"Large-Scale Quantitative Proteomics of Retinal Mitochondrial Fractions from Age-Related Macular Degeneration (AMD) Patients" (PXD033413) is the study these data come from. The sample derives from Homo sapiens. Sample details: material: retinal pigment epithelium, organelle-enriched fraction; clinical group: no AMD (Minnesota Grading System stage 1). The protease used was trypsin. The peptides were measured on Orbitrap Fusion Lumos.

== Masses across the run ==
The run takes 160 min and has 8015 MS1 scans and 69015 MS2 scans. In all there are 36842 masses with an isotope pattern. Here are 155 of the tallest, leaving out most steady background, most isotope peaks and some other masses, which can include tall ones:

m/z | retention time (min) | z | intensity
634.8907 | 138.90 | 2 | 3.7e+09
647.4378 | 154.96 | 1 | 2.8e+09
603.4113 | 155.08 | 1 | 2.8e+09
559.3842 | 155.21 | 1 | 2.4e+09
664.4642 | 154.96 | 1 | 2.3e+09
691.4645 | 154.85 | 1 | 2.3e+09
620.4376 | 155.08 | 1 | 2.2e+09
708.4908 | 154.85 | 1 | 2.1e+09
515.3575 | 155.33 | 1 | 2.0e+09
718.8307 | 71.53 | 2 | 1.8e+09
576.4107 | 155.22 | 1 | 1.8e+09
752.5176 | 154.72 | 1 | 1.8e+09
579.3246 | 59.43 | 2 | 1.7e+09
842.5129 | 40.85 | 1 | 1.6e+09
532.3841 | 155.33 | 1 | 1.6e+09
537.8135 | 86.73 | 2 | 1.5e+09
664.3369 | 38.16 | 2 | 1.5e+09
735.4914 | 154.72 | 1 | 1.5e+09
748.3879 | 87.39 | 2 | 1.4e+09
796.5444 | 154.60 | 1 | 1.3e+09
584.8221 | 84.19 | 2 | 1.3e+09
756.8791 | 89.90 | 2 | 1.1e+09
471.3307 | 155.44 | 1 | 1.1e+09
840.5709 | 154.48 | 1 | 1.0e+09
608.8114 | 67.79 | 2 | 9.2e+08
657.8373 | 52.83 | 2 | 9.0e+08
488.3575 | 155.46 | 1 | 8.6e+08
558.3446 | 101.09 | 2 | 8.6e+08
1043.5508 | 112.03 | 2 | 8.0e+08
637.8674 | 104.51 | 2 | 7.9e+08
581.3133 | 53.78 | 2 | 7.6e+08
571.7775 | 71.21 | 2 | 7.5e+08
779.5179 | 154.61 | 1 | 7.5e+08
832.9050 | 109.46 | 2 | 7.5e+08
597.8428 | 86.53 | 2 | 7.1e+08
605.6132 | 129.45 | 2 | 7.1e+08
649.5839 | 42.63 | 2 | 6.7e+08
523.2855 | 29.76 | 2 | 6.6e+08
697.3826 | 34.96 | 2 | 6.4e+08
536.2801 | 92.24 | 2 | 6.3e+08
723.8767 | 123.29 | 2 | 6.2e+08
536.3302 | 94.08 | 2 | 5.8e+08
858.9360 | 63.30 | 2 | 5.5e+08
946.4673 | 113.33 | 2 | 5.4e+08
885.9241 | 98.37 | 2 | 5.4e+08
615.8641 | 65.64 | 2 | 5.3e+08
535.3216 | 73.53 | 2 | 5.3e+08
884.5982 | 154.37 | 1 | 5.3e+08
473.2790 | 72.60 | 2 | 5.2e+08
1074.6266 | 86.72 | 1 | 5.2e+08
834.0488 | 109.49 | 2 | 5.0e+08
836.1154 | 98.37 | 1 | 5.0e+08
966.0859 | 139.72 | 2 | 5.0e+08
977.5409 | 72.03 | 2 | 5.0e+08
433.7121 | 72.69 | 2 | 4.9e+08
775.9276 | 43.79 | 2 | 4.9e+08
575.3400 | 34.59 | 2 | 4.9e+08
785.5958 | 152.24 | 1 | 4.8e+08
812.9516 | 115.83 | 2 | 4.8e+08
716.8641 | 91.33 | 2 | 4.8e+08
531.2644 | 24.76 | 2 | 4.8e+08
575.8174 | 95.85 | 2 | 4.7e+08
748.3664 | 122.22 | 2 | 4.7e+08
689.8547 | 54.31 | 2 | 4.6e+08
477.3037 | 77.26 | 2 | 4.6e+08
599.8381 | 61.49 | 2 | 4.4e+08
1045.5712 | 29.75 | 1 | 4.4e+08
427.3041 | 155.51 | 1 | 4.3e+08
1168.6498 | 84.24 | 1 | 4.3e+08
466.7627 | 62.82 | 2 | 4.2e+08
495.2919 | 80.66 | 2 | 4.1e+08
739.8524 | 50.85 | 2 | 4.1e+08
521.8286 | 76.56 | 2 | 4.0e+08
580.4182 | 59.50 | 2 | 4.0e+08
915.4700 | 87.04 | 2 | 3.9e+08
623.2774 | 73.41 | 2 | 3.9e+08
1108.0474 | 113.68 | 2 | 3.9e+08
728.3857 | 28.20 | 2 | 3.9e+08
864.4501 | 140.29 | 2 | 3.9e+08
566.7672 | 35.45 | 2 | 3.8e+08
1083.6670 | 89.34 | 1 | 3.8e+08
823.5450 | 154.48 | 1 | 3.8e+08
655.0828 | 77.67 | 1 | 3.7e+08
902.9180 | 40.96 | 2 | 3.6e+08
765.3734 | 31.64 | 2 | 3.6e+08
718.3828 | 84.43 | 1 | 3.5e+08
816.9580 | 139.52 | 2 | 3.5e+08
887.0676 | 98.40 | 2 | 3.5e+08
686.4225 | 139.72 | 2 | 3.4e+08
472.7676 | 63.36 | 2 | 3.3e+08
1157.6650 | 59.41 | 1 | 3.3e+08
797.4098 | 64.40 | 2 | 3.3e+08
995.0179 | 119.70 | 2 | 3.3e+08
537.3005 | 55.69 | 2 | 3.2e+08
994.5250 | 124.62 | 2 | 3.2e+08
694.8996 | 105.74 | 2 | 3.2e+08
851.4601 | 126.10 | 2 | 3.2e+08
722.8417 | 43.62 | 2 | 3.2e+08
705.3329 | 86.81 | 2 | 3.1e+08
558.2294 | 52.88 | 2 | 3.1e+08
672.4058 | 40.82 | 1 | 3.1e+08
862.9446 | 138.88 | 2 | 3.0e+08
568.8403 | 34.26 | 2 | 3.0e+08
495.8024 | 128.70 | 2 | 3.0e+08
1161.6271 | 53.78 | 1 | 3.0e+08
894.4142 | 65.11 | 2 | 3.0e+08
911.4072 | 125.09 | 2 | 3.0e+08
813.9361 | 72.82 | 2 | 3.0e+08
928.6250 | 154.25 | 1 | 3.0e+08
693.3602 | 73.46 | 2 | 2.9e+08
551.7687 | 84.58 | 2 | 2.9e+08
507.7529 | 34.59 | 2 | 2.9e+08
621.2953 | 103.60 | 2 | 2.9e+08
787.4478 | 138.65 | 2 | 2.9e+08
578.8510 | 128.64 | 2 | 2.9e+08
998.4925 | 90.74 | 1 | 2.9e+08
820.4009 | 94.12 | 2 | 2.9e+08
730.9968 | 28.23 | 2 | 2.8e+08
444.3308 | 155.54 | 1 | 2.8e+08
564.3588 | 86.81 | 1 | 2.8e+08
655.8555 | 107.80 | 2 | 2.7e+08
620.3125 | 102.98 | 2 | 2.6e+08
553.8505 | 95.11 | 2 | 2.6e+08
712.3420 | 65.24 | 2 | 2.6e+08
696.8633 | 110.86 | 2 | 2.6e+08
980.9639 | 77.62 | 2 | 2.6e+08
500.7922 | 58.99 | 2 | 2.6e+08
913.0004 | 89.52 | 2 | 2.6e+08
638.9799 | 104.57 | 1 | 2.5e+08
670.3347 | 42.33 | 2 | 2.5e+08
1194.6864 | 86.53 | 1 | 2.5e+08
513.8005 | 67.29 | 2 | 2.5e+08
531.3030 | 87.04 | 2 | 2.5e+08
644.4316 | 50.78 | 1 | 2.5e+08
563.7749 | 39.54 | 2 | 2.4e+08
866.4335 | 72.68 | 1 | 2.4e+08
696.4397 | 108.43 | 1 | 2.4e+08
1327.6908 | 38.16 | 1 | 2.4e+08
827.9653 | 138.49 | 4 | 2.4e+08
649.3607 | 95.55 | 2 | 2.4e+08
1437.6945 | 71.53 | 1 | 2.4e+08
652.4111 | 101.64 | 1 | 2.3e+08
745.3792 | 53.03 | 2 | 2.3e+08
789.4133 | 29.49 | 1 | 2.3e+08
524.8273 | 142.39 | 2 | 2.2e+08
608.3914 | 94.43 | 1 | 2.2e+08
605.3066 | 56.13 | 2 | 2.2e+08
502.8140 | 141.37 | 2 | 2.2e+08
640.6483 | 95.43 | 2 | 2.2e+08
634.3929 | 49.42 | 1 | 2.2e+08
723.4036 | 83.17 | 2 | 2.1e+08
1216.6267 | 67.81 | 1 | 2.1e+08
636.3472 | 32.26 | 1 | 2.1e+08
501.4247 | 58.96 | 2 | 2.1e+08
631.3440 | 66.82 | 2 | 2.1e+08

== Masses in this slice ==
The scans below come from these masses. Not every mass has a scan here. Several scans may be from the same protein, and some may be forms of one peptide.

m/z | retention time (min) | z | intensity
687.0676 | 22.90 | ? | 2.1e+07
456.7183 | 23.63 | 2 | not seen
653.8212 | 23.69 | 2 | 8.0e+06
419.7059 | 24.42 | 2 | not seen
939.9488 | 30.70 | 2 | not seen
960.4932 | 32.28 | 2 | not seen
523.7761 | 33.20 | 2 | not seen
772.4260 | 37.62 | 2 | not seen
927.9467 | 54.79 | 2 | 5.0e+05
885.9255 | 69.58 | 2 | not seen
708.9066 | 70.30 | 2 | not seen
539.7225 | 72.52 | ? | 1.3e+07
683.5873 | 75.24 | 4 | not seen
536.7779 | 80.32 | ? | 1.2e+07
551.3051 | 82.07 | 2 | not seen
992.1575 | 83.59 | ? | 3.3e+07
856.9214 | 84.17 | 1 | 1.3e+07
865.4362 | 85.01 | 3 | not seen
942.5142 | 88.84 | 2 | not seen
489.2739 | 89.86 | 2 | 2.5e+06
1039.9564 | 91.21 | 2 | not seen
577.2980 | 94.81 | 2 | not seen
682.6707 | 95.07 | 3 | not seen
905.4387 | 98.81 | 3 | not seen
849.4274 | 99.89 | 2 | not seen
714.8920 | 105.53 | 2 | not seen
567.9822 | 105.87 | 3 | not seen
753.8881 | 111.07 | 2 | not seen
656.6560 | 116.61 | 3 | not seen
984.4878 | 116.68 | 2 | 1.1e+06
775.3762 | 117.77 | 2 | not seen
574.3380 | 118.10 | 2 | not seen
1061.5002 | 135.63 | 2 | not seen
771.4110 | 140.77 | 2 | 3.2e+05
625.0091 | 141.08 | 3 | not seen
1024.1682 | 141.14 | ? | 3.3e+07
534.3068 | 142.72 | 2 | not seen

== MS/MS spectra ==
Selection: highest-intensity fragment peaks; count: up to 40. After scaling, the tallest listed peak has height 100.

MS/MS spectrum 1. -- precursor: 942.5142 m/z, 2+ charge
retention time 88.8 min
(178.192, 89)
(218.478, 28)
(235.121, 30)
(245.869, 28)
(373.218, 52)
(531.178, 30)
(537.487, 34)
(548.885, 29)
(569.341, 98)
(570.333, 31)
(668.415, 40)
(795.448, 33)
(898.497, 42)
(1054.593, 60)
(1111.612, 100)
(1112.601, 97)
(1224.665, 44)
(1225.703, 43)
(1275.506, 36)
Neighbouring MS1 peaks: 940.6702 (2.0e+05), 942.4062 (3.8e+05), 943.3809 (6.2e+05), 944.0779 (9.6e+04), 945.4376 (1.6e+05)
Interpreted peaks: 1111.61 y11; 569.34 y5; 1054.59 y10; 373.22 y3; 898.50 y8; 668.42 y6
Peptide candidates:
1. LIQSAM[+15.9949]LGGVTEVPVPTR: 0.90

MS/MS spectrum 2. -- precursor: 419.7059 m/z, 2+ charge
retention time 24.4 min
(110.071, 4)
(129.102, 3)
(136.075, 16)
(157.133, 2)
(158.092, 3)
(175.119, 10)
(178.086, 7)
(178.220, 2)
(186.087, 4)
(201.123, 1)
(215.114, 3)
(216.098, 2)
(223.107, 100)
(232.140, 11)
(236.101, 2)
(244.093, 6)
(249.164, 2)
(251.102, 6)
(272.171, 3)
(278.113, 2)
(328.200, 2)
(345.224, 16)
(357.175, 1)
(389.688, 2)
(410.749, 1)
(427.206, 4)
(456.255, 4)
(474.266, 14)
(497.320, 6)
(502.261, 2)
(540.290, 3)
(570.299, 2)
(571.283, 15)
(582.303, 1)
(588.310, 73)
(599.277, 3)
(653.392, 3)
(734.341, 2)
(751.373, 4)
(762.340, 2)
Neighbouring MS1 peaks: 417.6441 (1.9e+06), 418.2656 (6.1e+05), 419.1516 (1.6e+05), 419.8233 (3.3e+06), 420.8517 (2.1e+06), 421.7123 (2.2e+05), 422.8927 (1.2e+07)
Interpreted peaks: 223.11 a2; 588.31 y5; 345.22 y3; 136.08 imm(Y); 571.28 y5-NH3; 474.27 y4; 232.14 y2; 175.12 y1; 244.09 int(NE); 251.10 b2; 751.37 y6; 456.26 y4-H2O; 215.11 y2-NH3; 158.09 y1-NH3; 328.20 y3-NH3; 278.11 int(YN); 734.34 y6-NH3; 570.30 y5-H2O; 216.10 int(NE-CO); 357.18 int(NEI)
Peptide candidates:
1. SYNEIGR: 0.99

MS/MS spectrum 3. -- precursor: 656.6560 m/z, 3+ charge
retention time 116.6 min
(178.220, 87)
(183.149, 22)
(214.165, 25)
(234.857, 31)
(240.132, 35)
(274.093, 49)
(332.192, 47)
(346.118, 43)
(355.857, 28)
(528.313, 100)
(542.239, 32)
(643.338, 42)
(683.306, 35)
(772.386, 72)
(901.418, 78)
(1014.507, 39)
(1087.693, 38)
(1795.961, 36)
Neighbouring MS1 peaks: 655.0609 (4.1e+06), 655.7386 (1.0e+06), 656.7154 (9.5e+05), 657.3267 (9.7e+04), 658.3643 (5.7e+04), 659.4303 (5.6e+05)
Interpreted peaks: 528.31 y5; 901.42 y8; 772.39 y7; 332.19 y3; 643.34 y6; 1014.51 y9; 683.31 b5
Peptide candidates:
1. YYDQIISALEEDPVGQK: 0.90

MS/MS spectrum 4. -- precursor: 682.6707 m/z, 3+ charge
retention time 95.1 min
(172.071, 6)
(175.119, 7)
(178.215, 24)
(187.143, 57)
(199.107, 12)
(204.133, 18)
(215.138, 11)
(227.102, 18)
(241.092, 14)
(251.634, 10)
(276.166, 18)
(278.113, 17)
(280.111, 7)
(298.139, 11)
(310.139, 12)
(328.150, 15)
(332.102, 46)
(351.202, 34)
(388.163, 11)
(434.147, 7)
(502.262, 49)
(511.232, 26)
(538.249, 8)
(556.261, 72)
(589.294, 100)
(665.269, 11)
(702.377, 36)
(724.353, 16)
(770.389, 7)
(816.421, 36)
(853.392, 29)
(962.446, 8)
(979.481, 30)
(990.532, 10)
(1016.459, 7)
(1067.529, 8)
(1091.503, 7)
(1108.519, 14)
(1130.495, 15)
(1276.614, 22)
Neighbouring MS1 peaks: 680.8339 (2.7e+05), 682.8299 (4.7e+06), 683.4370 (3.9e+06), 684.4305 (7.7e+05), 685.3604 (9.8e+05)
Interpreted peaks: 589.29 y5; 556.26 int(PETLD); 187.14 a2; 502.26 y4; 702.38 y6; 816.42 y7; 979.48 y8; 1276.61 y11; 227.10 int(PE); 276.17 y2; 278.11 int(YN); 328.15 int(PET); 1108.52 y9; 310.14 int(PET-H2O); 199.11 int(PE-CO); 215.14 b2; 298.14 int(PAE); 251.63 y4^2; 1067.53 b10; 1091.50 y9-NH3; 770.39 b7; 175.12 y1
Peptide candidates:
1. TLPETLDPAEYNISPETR: 0.99

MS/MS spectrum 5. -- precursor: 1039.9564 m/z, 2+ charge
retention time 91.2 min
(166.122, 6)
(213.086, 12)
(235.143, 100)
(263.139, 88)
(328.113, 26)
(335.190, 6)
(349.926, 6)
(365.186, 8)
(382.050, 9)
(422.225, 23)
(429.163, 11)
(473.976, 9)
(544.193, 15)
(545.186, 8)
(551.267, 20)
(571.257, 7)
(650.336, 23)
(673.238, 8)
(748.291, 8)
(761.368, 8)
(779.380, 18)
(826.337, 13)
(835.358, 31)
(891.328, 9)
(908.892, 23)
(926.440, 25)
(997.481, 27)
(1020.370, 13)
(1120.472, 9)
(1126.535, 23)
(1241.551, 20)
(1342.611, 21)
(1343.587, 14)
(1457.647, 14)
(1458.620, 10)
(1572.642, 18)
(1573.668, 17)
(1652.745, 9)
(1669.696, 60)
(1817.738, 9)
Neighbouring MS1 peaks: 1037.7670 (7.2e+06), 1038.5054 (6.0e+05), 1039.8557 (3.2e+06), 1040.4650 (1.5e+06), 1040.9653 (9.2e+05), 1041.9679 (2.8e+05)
Interpreted peaks: 235.14 a2; 263.14 b2; 1669.70 y15; 835.36 y15^2; 997.48 y9; 328.11 int(PDD); 926.44 y8; 908.89 y16^2; 650.34 y6; 1126.54 y10; 422.23 y4; 1342.61 y12; 1241.55 y11; 551.27 y5; 779.38 y7; 1572.64 y14; 1457.65 y13; 213.09 int(PD); 429.16 int(PDDT); 761.37 y7-H2O; 335.19 y3
Peptide candidates:
1. VYFPDDTDEAFEVESSTK: 0.99

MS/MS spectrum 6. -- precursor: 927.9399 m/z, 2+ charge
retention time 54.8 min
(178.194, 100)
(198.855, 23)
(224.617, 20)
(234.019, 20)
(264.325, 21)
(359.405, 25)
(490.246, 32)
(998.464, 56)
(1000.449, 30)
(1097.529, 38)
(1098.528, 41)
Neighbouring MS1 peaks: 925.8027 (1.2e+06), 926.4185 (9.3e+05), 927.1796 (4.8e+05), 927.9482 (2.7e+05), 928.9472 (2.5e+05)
Interpreted peaks: 490.25 b4
Peptide candidates:
1. AFRDVAVDFTQDEWR: 0.40
2. something unlisted: 0.60

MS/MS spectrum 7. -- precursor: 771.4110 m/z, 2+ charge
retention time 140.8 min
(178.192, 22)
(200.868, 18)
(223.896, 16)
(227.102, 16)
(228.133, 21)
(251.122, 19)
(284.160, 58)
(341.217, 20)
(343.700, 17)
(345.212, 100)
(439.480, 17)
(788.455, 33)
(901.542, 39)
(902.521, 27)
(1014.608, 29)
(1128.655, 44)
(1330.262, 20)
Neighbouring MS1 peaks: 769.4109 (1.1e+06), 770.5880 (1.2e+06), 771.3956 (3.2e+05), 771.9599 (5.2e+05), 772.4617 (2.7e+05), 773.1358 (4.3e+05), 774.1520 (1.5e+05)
Interpreted peaks: nothing assigned
Peptide candidates: not identified

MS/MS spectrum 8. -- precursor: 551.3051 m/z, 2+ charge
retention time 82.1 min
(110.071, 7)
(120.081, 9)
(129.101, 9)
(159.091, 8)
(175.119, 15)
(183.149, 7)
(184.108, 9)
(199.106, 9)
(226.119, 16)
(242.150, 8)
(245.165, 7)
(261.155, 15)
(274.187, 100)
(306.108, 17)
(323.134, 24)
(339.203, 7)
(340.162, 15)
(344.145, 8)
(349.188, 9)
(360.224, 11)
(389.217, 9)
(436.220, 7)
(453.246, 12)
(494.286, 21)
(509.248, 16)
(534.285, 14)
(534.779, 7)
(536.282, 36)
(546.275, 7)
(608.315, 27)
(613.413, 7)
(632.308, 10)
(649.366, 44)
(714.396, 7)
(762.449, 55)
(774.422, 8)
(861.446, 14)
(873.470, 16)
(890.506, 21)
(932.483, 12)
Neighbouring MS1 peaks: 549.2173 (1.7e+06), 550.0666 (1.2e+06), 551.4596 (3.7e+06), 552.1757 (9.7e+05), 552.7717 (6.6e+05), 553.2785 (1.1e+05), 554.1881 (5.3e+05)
Interpreted peaks: 274.19 y2; 762.45 y6; 649.37 y5; 536.28 y4; 323.13 b3-NH3; 890.51 y7; 494.29 y8^2; 226.12 int(PQ); 175.12 y1; 340.16 b3; 453.25 b4; 184.11 a2; 120.08 imm(F); 389.22 y3; 242.15 int(QL); 339.20 int(PQL); 436.22 b4-NH3
Peptide candidates:
1. NPQLIFDVR: 0.99

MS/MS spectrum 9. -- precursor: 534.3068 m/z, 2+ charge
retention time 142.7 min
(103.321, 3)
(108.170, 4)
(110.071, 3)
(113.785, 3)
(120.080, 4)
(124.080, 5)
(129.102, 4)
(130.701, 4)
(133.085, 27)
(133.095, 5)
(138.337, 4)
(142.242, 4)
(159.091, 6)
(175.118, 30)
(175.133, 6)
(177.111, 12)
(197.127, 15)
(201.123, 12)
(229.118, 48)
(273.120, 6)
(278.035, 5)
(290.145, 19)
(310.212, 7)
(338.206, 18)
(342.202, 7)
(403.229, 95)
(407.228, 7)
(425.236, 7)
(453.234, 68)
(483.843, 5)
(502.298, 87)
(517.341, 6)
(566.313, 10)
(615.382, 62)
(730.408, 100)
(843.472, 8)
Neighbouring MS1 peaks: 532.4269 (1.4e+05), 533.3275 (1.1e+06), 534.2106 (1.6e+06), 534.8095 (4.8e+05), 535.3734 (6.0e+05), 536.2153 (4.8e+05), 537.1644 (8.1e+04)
Interpreted peaks: nothing assigned
Peptide candidates: no reliable match

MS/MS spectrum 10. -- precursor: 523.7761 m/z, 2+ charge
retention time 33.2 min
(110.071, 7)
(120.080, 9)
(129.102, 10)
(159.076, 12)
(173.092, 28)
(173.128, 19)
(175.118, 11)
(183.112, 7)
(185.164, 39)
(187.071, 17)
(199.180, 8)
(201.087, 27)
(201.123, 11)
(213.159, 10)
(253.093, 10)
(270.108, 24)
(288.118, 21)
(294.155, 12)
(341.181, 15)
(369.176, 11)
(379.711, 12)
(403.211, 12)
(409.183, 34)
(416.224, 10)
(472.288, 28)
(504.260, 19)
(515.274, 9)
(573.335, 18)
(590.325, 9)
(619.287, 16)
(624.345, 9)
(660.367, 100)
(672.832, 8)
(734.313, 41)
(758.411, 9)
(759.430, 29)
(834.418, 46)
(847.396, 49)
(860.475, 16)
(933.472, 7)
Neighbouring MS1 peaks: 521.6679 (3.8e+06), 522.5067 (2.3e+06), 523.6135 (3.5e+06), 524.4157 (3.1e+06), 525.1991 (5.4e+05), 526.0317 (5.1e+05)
Interpreted peaks: 660.37 y6; 759.43 y7; 472.29 y4; 270.11 b3-H2O; 288.12 b3; 573.34 y5; 187.07 b2; 860.48 y8; 159.08 a2; 175.12 y1; 369.18 b4-H2O
Peptide candidates:
1. GETVSTPLSR: 0.99

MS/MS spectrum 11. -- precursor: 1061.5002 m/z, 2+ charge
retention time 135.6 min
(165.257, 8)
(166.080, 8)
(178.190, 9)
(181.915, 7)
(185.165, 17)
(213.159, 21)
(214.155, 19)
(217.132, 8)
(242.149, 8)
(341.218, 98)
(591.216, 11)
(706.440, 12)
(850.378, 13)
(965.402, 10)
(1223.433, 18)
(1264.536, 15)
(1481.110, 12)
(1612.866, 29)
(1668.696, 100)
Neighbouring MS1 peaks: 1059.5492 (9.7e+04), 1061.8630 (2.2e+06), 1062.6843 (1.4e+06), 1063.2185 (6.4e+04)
Interpreted peaks: 1668.70 y13; 341.22 b3; 213.16 b2; 214.16 int(QI-CO); 185.17 a2; 850.38 y6; 965.40 y7; 242.15 int(QI)
Peptide candidates:
1. IVQIPFC[+57.0215]GEIDC[+57.0215]EDWIK: 0.90

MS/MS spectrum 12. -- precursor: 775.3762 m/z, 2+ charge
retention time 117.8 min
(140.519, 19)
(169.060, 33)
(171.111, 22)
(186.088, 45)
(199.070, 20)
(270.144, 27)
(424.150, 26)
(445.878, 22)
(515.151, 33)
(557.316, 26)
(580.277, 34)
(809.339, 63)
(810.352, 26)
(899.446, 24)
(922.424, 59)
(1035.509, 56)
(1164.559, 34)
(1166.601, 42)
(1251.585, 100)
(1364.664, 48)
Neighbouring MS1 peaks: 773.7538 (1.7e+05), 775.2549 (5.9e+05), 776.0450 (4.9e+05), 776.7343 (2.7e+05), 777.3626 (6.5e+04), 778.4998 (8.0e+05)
Interpreted peaks: 1251.59 y10; 809.34 y6; 922.42 y7; 1035.51 y8; 1364.66 y11; 186.09 b2; 1164.56 y9; 580.28 y4; 169.06 b2-NH3
Peptide candidates:
1. GQLSELLNDFEER: 0.99

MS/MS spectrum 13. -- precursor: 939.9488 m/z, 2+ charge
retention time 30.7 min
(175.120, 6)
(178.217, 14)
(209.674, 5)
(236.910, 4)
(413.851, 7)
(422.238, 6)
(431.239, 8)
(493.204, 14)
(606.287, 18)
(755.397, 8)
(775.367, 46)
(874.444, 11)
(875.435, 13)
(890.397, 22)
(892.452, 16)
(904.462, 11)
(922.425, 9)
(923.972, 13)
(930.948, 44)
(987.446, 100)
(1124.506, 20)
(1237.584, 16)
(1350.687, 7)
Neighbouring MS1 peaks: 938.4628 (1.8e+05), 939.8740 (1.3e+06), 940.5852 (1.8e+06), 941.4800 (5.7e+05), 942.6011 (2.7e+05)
Interpreted peaks: 987.45 y10; 775.37 y8; 930.95 prec-H2O^2; 890.40 y9; 1124.51 y11; 892.45 b8; 1237.58 y12; 875.44 y17^2; 874.44 b8-H2O; 755.40 b7; 431.24 y4; 1350.69 y13; 175.12 y1
Peptide candidates:
1. EPNSTILHPN[+0.9840]GGTEQGAR: 0.99

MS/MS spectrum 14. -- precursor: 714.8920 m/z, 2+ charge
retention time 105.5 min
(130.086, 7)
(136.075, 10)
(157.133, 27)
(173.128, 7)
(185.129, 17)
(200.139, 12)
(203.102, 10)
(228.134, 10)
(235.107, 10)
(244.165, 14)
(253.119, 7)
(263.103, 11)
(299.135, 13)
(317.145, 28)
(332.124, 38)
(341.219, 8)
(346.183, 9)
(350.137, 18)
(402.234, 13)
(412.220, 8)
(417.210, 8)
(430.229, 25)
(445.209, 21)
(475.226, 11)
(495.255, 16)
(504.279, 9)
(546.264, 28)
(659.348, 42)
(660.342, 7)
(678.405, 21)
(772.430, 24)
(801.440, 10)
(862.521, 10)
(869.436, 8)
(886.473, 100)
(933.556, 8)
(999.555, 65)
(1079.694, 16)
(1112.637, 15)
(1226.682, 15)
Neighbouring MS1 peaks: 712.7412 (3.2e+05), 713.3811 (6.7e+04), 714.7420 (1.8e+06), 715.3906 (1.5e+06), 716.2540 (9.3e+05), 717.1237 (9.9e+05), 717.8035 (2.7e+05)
Interpreted peaks: 886.47 y8; 999.56 y9; 659.35 y6; 546.26 y5; 317.15 b3; 157.13 int(LA-CO); 430.23 b4; 772.43 y7; 185.13 int(LA); 1226.68 y11; 1112.64 y10; 402.23 a4; 299.14 b3-H2O; 200.14 int(NL-CO); 475.23 y4; 228.13 int(NL); 203.10 b2; 346.18 y3; 341.22 int(NLI); 412.22 b4-H2O
Peptide candidates:
1. TTNLINLLAENGR: 0.99

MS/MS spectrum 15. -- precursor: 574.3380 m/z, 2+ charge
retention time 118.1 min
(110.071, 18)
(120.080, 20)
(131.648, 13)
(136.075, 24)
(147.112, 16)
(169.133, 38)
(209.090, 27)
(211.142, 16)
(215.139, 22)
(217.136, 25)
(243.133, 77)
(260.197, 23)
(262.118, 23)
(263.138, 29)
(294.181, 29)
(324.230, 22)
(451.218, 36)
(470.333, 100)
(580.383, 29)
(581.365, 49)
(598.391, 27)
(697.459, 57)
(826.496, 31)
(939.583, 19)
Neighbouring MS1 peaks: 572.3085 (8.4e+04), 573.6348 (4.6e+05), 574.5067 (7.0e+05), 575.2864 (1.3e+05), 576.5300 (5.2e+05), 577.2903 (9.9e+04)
Interpreted peaks: 470.33 y4; 243.13 int(LE); 697.46 y6; 581.37 y5-NH3; 451.22 b4; 826.50 y7; 294.18 a3; 598.39 y5; 209.09 b2; 260.20 y2; 324.23 int(PLL); 215.14 int(LE-CO); 939.58 y8; 211.14 int(PL); 147.11 y1
Peptide candidates:
1. [-17.0265]-QPLEVQPLLK: 0.99

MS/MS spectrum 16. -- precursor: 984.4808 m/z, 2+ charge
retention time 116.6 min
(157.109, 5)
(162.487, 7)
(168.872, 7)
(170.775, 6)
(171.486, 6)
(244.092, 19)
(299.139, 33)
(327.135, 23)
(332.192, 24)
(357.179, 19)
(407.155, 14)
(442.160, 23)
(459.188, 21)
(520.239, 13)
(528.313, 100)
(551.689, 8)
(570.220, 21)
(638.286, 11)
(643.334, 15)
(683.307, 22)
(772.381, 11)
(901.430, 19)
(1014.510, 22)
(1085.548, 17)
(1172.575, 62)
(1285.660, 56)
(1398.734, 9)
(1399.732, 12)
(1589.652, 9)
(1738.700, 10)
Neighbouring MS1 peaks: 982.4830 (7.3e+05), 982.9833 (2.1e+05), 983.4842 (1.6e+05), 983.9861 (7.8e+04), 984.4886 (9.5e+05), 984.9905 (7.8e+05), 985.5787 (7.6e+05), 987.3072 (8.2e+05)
The same neutral mass as scan 3, at another charge and at about the same time. Shared peaks include that scan's b5, y3, y5, y6, y7, y8 and y9.
Interpreted peaks: 528.31 y5; 1172.58 y11; 1285.66 y12; 299.14 a2; 332.19 y3; 327.14 b2; 442.16 b3; 1014.51 y9; 683.31 b5; 570.22 b4; 244.09 int(DQ); 901.43 y8; 357.18 int(DQI); 1085.55 y10; 643.33 y6; 407.16 int(YDQ); 520.24 int(YDQI); 1399.73 y13 M+1; 772.38 y7; 1398.73 y13
Peptide candidates:
1. YYDQIISALEEDPVGQK: 0.99

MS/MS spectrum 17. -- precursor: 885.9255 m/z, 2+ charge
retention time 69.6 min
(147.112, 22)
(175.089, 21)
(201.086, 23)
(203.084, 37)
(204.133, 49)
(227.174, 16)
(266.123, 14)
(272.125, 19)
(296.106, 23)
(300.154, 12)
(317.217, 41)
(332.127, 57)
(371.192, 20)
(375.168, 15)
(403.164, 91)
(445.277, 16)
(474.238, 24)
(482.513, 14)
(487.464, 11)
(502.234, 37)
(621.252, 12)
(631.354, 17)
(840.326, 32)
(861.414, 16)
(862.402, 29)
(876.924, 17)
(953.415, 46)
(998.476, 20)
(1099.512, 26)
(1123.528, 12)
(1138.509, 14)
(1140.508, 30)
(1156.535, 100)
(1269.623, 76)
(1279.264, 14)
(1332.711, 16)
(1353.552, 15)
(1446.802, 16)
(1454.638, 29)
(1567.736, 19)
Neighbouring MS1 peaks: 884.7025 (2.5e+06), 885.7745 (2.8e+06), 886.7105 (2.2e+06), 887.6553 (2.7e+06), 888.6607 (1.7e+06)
Interpreted peaks: 1156.54 y10; 403.16 b4; 1269.62 y11; 332.13 b3; 204.13 y2; 317.22 y3; 203.08 b2; 502.23 b5; 1140.51 b11; 1454.64 b13; 1099.51 y9; 474.24 a5; 201.09 int(AE); 147.11 y1; 175.09 a2; 998.48 y8; 371.19 int(AEAV); 1567.74 b14; 272.13 int(AEA); 631.35 y5; 876.92 prec-H2O^2; 445.28 y4; 861.41 y7; 375.17 a4; 300.15 int(EAV)
Peptide candidates:
1. MAEAVLGTHDDWQIGK: 0.99

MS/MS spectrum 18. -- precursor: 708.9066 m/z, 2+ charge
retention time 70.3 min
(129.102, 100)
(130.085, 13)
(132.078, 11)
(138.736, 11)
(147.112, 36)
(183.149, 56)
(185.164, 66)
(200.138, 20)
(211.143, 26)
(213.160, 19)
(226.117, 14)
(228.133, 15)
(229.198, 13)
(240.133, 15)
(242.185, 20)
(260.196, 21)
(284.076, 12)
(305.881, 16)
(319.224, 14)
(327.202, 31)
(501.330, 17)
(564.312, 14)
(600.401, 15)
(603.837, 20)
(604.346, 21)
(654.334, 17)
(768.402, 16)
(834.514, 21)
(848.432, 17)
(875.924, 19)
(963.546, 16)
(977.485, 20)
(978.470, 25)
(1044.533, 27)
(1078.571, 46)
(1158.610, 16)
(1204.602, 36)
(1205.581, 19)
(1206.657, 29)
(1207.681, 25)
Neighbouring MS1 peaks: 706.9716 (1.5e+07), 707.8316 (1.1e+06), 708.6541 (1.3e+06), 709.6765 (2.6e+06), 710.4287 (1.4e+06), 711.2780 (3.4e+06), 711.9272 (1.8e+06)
Interpreted peaks: 129.10 y1-H2O; 183.15 a2; 1078.57 y9; 147.11 y1; 1206.66 y10; 1044.53 b9; 211.14 b2; 834.51 y7; 260.20 y2; 603.84 y10^2; 242.19 y2-H2O; 654.33 b6; 501.33 y4; 963.55 y8; 600.40 y5; 130.09 y1-NH3
Peptide candidates:
1. PLKDEAYVQILK: 0.99

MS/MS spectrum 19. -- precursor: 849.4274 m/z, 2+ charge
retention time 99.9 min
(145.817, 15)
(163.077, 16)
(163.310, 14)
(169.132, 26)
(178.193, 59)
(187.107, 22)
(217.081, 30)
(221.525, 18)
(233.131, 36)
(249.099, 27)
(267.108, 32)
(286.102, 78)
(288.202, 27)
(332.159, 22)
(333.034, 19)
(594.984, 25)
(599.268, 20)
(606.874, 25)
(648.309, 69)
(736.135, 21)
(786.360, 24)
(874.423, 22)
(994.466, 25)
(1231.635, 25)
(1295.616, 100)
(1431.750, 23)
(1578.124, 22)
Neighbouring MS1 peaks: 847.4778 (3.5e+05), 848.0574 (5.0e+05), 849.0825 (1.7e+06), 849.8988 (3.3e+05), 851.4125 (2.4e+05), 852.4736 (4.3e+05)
Interpreted peaks: 1295.62 b11; 648.31 b11^2; 267.11 b2; 249.10 b2-H2O; 288.20 y2; 1231.64 y10; 1431.75 y12; 874.42 y7
Peptide candidates:
1. EHSILMIDEINDIR: 0.90

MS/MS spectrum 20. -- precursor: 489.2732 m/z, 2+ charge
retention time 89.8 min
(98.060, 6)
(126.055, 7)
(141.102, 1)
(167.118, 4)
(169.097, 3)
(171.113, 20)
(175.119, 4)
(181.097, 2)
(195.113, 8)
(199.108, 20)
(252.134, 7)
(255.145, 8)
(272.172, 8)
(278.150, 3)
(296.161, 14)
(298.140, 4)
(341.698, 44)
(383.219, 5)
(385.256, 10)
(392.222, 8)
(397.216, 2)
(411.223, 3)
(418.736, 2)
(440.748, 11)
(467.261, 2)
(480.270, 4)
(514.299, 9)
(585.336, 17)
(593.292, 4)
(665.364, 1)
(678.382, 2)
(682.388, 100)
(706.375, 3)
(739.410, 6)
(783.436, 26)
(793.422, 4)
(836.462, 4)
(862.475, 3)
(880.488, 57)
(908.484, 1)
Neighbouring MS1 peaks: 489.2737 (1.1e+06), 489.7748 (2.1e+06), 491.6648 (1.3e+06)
Interpreted peaks: 682.39 y6; 880.49 y8; 341.70 y6^2; 783.44 y7; 199.11 int(PT); 171.11 int(PT-CO); 585.34 y5; 296.16 b3; 440.75 y8^2; 385.26 y3; 514.30 y4; 195.11 b2; 272.17 y2; 255.15 y2-NH3; 392.22 y7^2; 383.22 y7-H2O^2; 298.14 int(PAE); 167.12 a2; 175.12 y1; 480.27 prec-H2O^2; 593.29 b6; 411.22 int(PAEI); 169.10 int(PA); 706.38 b7; 862.48 y8-H2O; 278.15 b3-H2O; 181.10 int(PT-H2O); 678.38 a7; 141.10 int(PA-CO); 665.36 y6-NH3
Peptide candidates:
1. PPTPAEIPR: 0.99

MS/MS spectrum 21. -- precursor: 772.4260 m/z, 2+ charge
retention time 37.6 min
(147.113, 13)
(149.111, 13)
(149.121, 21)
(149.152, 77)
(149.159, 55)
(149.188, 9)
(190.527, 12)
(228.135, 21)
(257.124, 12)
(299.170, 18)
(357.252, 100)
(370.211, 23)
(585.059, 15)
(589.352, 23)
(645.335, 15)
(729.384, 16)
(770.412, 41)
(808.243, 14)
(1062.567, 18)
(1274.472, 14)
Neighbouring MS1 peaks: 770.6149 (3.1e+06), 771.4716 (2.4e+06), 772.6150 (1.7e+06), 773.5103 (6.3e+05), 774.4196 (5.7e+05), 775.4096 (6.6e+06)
Interpreted peaks: 770.41 y7; 370.21 b4; 228.14 b2; 299.17 b3; 147.11 y1; 257.12 int(NAA)
Peptide candidates:
1. INAAIYKPPSQDVK: 0.90

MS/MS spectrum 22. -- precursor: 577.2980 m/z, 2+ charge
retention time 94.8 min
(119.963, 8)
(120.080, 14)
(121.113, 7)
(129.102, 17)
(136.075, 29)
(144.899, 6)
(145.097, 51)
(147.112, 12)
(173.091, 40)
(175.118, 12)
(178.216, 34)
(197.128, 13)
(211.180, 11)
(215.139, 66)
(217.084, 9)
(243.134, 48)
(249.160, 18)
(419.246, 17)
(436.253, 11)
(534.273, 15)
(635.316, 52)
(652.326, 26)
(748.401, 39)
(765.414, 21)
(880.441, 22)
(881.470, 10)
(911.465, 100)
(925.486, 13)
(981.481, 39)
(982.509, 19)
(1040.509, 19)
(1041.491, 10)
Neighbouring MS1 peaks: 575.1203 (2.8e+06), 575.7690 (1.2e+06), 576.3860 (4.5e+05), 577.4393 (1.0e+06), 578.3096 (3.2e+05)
Interpreted peaks: 911.47 y7; 215.14 a2; 635.32 y5; 243.13 b2; 748.40 y6; 136.08 imm(Y); 1040.51 y8; 419.25 y3; 534.27 y4; 175.12 y1; 217.08 int(TD)
Peptide candidates:
1. LEYLTDIMR: 0.99

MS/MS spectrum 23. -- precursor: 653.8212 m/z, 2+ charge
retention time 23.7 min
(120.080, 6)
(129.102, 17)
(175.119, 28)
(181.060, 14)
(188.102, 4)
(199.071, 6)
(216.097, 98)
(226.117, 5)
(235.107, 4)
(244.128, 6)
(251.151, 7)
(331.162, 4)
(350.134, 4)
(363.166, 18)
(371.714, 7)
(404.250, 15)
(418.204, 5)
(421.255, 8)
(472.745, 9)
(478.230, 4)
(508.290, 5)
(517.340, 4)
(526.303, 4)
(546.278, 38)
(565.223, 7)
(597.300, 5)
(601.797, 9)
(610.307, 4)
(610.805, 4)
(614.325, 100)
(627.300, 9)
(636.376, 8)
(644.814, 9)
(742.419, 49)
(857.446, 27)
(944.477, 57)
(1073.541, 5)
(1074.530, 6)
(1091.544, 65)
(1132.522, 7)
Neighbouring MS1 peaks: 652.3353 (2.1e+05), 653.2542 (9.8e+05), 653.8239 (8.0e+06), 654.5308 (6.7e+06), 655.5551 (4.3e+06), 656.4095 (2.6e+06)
Interpreted peaks: 614.33 y5; 216.10 b2; 1091.54 y9; 944.48 y8; 742.42 y6; 546.28 y9^2; 175.12 y1; 857.45 y7; 363.17 b3; 472.75 y8^2; 644.81 prec-H2O^2; 601.80 y10-NH3^2; 1132.52 b10; 565.22 b5; 371.71 y6^2; 244.13 int(DK); 120.08 imm(F); 199.07 b2-NH3; 418.20 y3; 1073.54 y9-H2O; 597.30 y5-NH3; 350.13 int(FSD); 235.11 int(FS); 331.16 int(SDK); 478.23 int(FSDK); 610.81 y10^2 M+1; 610.31 y10^2; 188.10 a2
Peptide candidates:
1. SQFSDKPVQDR: 0.99

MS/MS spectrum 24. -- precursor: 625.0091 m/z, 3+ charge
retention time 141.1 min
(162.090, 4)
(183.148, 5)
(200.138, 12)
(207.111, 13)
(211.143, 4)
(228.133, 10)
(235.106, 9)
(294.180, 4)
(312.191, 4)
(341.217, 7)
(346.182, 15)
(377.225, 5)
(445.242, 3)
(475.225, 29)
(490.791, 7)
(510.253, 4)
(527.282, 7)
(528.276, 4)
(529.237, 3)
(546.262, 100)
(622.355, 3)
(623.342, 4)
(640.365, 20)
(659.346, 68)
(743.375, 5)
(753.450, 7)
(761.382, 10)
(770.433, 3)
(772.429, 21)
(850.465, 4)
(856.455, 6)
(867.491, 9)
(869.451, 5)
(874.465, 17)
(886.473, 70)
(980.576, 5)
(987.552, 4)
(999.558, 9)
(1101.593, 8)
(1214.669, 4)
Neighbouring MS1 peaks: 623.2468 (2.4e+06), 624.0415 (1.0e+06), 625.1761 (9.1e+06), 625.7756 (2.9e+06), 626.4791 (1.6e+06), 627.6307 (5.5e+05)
Relative to scan 14, the neutral mass is about 444.24 Da heavier. Shared peaks include scan 14's y3, y4, y5, y6, y7, y8 and y9. Shifted by that mass: that scan's b3 to 761.38 (b7 here), b4 to 874.47 (b8 here).
Interpreted peaks: 546.26 y5; 886.47 y8; 659.35 y6; 475.23 y4; 772.43 y7; 640.37 int(PLTTNL); 874.47 b8; 346.18 y3; 207.11 a2; 200.14 int(NL-CO); 761.38 b7; 228.13 int(NL); 999.56 y9; 235.11 b2; 1101.59 b10; 527.28 int(PLTTN); 341.22 int(NLI); 856.46 b8-H2O; 743.38 b7-H2O; 183.15 int(PL-CO); 869.45 y8-NH3; 1214.67 b11; 312.19 int(PLT); 211.14 int(PL); 528.28 b5-H2O; 294.18 int(PLT-H2O); 987.55 b9; 445.24 b4; 529.24 y5-NH3
Peptide candidates:
1. FSPLTTNLINLLAENGR: 0.99

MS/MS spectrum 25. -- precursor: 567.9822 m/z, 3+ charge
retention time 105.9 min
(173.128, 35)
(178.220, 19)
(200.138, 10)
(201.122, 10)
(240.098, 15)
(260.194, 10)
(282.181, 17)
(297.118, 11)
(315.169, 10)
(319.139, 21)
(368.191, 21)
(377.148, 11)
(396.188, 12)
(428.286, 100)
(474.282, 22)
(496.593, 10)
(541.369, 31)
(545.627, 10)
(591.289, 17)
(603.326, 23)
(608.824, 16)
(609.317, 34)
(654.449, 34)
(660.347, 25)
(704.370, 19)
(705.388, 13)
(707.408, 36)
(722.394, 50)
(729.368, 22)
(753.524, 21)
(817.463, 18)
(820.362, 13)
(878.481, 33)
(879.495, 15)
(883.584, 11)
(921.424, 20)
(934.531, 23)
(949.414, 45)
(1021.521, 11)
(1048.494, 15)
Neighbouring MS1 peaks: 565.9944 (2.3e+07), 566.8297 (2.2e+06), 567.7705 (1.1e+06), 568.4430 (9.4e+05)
Interpreted peaks: 428.29 y4; 949.41 b8; 654.45 y6; 541.37 y5; 660.35 b6; 603.33 b5; 474.28 b4; 753.52 y7; 921.42 a8; 282.18 int(IPA); 1048.49 b9; 820.36 b7; 260.19 y2
Peptide candidates:
1. RFGLEGC[+57.0215]EVLIPALK: 0.99

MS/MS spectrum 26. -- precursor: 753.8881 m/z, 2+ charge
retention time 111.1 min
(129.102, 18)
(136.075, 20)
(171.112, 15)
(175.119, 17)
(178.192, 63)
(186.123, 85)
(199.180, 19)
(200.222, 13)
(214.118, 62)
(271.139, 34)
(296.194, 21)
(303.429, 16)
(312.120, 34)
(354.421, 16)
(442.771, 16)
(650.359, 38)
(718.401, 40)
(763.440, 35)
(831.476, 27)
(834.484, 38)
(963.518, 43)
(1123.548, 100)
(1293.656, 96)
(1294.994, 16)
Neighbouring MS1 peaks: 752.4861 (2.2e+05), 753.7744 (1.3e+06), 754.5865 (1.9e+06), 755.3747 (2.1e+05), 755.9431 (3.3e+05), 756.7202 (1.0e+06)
Interpreted peaks: 1123.55 y9; 1293.66 y11; 186.12 a2; 214.12 b2; 963.52 y8; 650.36 y5; 834.48 y7; 763.44 y6; 271.14 b3; 175.12 y1; 171.11 int(GL)
Peptide candidates:
1. NVGLC[+57.0215]EAIVQFTR: 0.99

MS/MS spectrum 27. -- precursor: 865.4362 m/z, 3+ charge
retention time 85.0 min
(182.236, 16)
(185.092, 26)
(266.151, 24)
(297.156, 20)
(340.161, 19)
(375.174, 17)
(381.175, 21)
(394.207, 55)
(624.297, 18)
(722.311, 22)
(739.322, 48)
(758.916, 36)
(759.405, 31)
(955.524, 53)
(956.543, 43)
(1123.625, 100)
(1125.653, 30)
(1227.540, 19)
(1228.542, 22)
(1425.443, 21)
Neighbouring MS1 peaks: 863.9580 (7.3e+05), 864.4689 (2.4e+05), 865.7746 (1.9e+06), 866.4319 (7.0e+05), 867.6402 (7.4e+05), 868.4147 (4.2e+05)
Interpreted peaks: 1123.63 y10; 394.21 int(PPAQ); 955.52 y8; 739.32 b7; 758.92 y14^2; 185.09 a2; 266.15 int(PPA); 722.31 b7-NH3; 381.18 b4; 297.16 int(PAQ); 340.16 int(PQN); 624.30 int(PPAETQ)
Peptide candidates:
1. DPPAETQPQNPPAQPAPNAWQVIK: 0.60
2. something unlisted: 0.40

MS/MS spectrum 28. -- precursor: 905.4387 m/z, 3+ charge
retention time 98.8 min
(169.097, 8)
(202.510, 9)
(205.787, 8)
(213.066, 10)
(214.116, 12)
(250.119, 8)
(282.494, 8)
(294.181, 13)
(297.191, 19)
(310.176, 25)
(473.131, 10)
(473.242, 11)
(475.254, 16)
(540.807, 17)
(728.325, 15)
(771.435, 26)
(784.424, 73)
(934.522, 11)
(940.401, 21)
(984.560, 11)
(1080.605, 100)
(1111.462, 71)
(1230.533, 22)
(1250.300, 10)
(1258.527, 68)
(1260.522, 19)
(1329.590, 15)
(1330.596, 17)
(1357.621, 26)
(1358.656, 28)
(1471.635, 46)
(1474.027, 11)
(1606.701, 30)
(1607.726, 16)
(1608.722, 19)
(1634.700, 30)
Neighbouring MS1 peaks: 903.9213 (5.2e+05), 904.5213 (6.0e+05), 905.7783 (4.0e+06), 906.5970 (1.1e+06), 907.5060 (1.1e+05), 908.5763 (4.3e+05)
Interpreted peaks: 1080.61 y9; 784.42 y6; 1111.46 b10; 1258.53 b11; 1471.64 b13; 1606.70 a14; 1634.70 b14; 1357.62 b12; 310.18 y2; 1230.53 a11; 940.40 b8; 297.19 int(PAK); 540.81 y9^2; 475.25 int(PTLY); 728.33 b6; 473.24 y3; 213.07 a2; 169.10 int(PA)
Peptide candidates:
1. C[+39.9949]PFPSRPDNGFVNYPAKPTLYYK: 0.35
2. something unlisted: 0.65

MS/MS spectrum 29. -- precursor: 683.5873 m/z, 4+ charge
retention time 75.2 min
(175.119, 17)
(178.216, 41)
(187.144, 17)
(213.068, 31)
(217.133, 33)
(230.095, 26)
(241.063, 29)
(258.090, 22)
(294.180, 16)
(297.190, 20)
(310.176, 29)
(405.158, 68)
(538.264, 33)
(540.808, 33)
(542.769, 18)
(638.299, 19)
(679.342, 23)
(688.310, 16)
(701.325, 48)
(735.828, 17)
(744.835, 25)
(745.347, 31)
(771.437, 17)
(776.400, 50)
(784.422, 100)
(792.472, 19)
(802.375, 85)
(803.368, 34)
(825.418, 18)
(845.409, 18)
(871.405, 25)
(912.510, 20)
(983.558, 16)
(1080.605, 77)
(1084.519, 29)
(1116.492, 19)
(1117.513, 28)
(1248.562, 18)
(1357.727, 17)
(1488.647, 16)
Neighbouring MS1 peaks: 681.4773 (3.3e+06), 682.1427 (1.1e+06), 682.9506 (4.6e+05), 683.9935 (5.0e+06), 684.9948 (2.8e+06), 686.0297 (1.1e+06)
Interpreted peaks: 784.42 y6; 1080.61 y9; 405.16 b3; 776.40 y20^3; 540.81 y9^2; 745.35 b6; 310.18 y2; 230.10 a2; 744.84 b13^2; 679.34 prec-NH3^4; 258.09 b2; 297.19 int(PAK); 912.51 y7; 825.42 y21^3; 735.83 b13-H2O^2; 1357.73 y11; 983.56 y8; 1488.65 b13
Peptide candidates:
1. C[+57.0215]PFPSRPDNGFVNYPAKPTLYYK: 0.90

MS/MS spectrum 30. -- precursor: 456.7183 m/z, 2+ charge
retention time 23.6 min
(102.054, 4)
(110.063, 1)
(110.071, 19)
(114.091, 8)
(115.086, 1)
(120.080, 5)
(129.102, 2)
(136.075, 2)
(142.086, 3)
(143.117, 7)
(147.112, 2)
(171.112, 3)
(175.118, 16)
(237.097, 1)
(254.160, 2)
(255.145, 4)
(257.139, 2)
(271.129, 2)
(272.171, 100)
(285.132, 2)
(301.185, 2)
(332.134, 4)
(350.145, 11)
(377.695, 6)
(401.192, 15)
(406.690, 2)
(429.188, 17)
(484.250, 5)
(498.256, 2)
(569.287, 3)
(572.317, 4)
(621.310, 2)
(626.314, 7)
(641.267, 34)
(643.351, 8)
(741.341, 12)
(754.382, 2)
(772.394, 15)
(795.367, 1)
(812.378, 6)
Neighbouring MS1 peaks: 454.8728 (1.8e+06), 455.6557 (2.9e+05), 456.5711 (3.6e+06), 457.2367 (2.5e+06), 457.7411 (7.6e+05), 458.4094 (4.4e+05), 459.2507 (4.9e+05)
Interpreted peaks: 272.17 y2; 641.27 b6; 110.07 imm(H); 429.19 b4; 175.12 y1; 401.19 a4; 350.15 int(HPD); 484.25 y4; 120.08 imm(F); 255.15 y2-NH3; 254.16 y2-H2O; 621.31 y5; 257.14 int(FH-CO); 285.13 int(FH)
Peptide candidates:
1. SGFHPDPR: 0.98

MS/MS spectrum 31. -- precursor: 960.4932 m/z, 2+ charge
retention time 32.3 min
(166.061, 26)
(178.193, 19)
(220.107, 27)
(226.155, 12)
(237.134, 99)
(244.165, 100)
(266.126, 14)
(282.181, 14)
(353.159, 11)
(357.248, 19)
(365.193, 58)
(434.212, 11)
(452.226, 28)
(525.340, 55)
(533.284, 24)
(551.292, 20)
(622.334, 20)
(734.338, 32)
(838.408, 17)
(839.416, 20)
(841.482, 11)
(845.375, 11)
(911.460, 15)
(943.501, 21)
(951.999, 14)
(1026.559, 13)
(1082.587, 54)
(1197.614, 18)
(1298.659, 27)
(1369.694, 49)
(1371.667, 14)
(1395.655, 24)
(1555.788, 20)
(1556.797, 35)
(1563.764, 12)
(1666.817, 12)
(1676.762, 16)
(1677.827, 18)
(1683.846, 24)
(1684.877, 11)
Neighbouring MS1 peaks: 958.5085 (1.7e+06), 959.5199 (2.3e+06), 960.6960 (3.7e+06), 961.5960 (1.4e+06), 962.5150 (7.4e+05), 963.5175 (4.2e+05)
Interpreted peaks: 244.17 y2; 237.13 b2; 365.19 b3; 525.34 y5; 1082.59 y11; 1369.69 y14; 1556.80 y16 M+1; 452.23 b4; 1298.66 y13; 1683.85 y17; 1395.66 b14; 533.28 b5-H2O; 1555.79 y16; 551.29 b5; 622.33 b6; 357.25 y3; 1197.61 y12; 838.41 b8; 282.18 int(PAL); 952.00 prec-NH3^2; 266.13 int(HQ); 226.16 y2-H2O; 1563.76 b16; 1666.82 y17-NH3; 434.21 b4-H2O; 841.48 y8; 353.16 int(HQS)
Peptide candidates:
1. VHQSVATDGPSSTQPALPK: 0.99

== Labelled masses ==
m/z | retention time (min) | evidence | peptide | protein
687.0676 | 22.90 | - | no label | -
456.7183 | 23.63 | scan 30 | SGFHPDPR | CLPTM1
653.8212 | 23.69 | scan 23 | SQFSDKPVQDR | CHID1
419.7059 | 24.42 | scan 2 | SYNEIGR | SLC4A5
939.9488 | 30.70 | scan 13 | EPNSTILHPN[+0.9840]GGTEQGAR | CYBRD1
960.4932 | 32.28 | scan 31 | VHQSVATDGPSSTQPALPK | NDUFS7
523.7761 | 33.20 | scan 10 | GETVSTPLSR | MYO7A
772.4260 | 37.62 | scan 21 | INAAIYKPPSQDVK | MYO7A
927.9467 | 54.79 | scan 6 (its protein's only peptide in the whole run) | AFRDVAVDFTQDEWR (only a guess) | ZNF133, if the peptide is right (rests on one peptide)
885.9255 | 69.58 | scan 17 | MAEAVLGTHDDWQIGK | MYO7A
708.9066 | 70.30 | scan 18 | PLKDEAYVQILK | MYO7A
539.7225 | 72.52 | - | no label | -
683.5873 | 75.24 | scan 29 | C[+57.0215]PFPSRPDNGFVNYPAKPTLYYK | APOH
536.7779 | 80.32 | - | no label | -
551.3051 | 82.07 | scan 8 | NPQLIFDVR | PLXNB3
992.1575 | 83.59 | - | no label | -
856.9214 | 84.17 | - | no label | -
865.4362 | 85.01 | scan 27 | DPPAETQPQNPPAQPAPNAWQVIK (uncertain) | CLPTM1, if the peptide is right
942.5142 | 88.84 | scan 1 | LIQSAM[+15.9949]LGGVTEVPVPTR | SLC4A5
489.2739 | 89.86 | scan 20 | PPTPAEIPR | ATP5MG (or a close relative)
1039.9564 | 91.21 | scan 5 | VYFPDDTDEAFEVESSTK | MYO7A
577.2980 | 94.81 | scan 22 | LEYLTDIMR | PLXNB3
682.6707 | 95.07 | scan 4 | TLPETLDPAEYNISPETR | NDUFB4
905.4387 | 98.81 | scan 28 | C[+39.9949]PFPSRPDNGFVNYPAKPTLYYK (only a guess) | APOH, if the peptide is right
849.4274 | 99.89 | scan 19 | EHSILMIDEINDIR | SLC12A2
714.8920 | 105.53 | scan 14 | TTNLINLLAENGR | ATP5PO
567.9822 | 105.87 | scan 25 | RFGLEGC[+57.0215]EVLIPALK | OGDH
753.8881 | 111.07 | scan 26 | NVGLC[+57.0215]EAIVQFTR | CCZ1
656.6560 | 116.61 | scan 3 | YYDQIISALEEDPVGQK | PLXNB3
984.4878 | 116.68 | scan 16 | YYDQIISALEEDPVGQK | PLXNB3
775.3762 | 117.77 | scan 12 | GQLSELLNDFEER | CRACD
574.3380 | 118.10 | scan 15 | [-17.0265]-QPLEVQPLLK | PLXNB3
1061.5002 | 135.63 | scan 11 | IVQIPFC[+57.0215]GEIDC[+57.0215]EDWIK | EPRS1
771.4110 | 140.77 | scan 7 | no label | -
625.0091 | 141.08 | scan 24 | FSPLTTNLINLLAENGR | ATP5PO
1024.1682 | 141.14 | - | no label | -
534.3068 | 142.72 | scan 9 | no label | -

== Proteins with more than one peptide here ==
- Scans 1 and 2: 2 peptides of Electrogenic sodium bicarbonate cotransporter 4 (SLC4A5, Q9BY07). These scans cover residues 325-342 and 356-362 of its 1137 residues.
- Scans 3, 8, 15, 16 and 22: 4 peptides of Plexin-B3 (PLXNB3, Q9ULL4). These scans cover residues 383-392, 1416-1424, 1766-1774 and 1872-1888 of its 1909 residues.
- Scans 5, 10, 17, 18 and 21: 5 peptides of Unconventional myosin-VIIa (MYO7A, Q13402). These scans cover residues 379-388, 414-427, 708-723, 1808-1819 and 1906-1923 of its 2215 residues.
- Scans 14 and 24: 2 peptides of ATP synthase peripheral stalk subunit OSCP, mitochondrial (ATP5PO, P48047). These scans cover residues 101-117 of its 213 residues.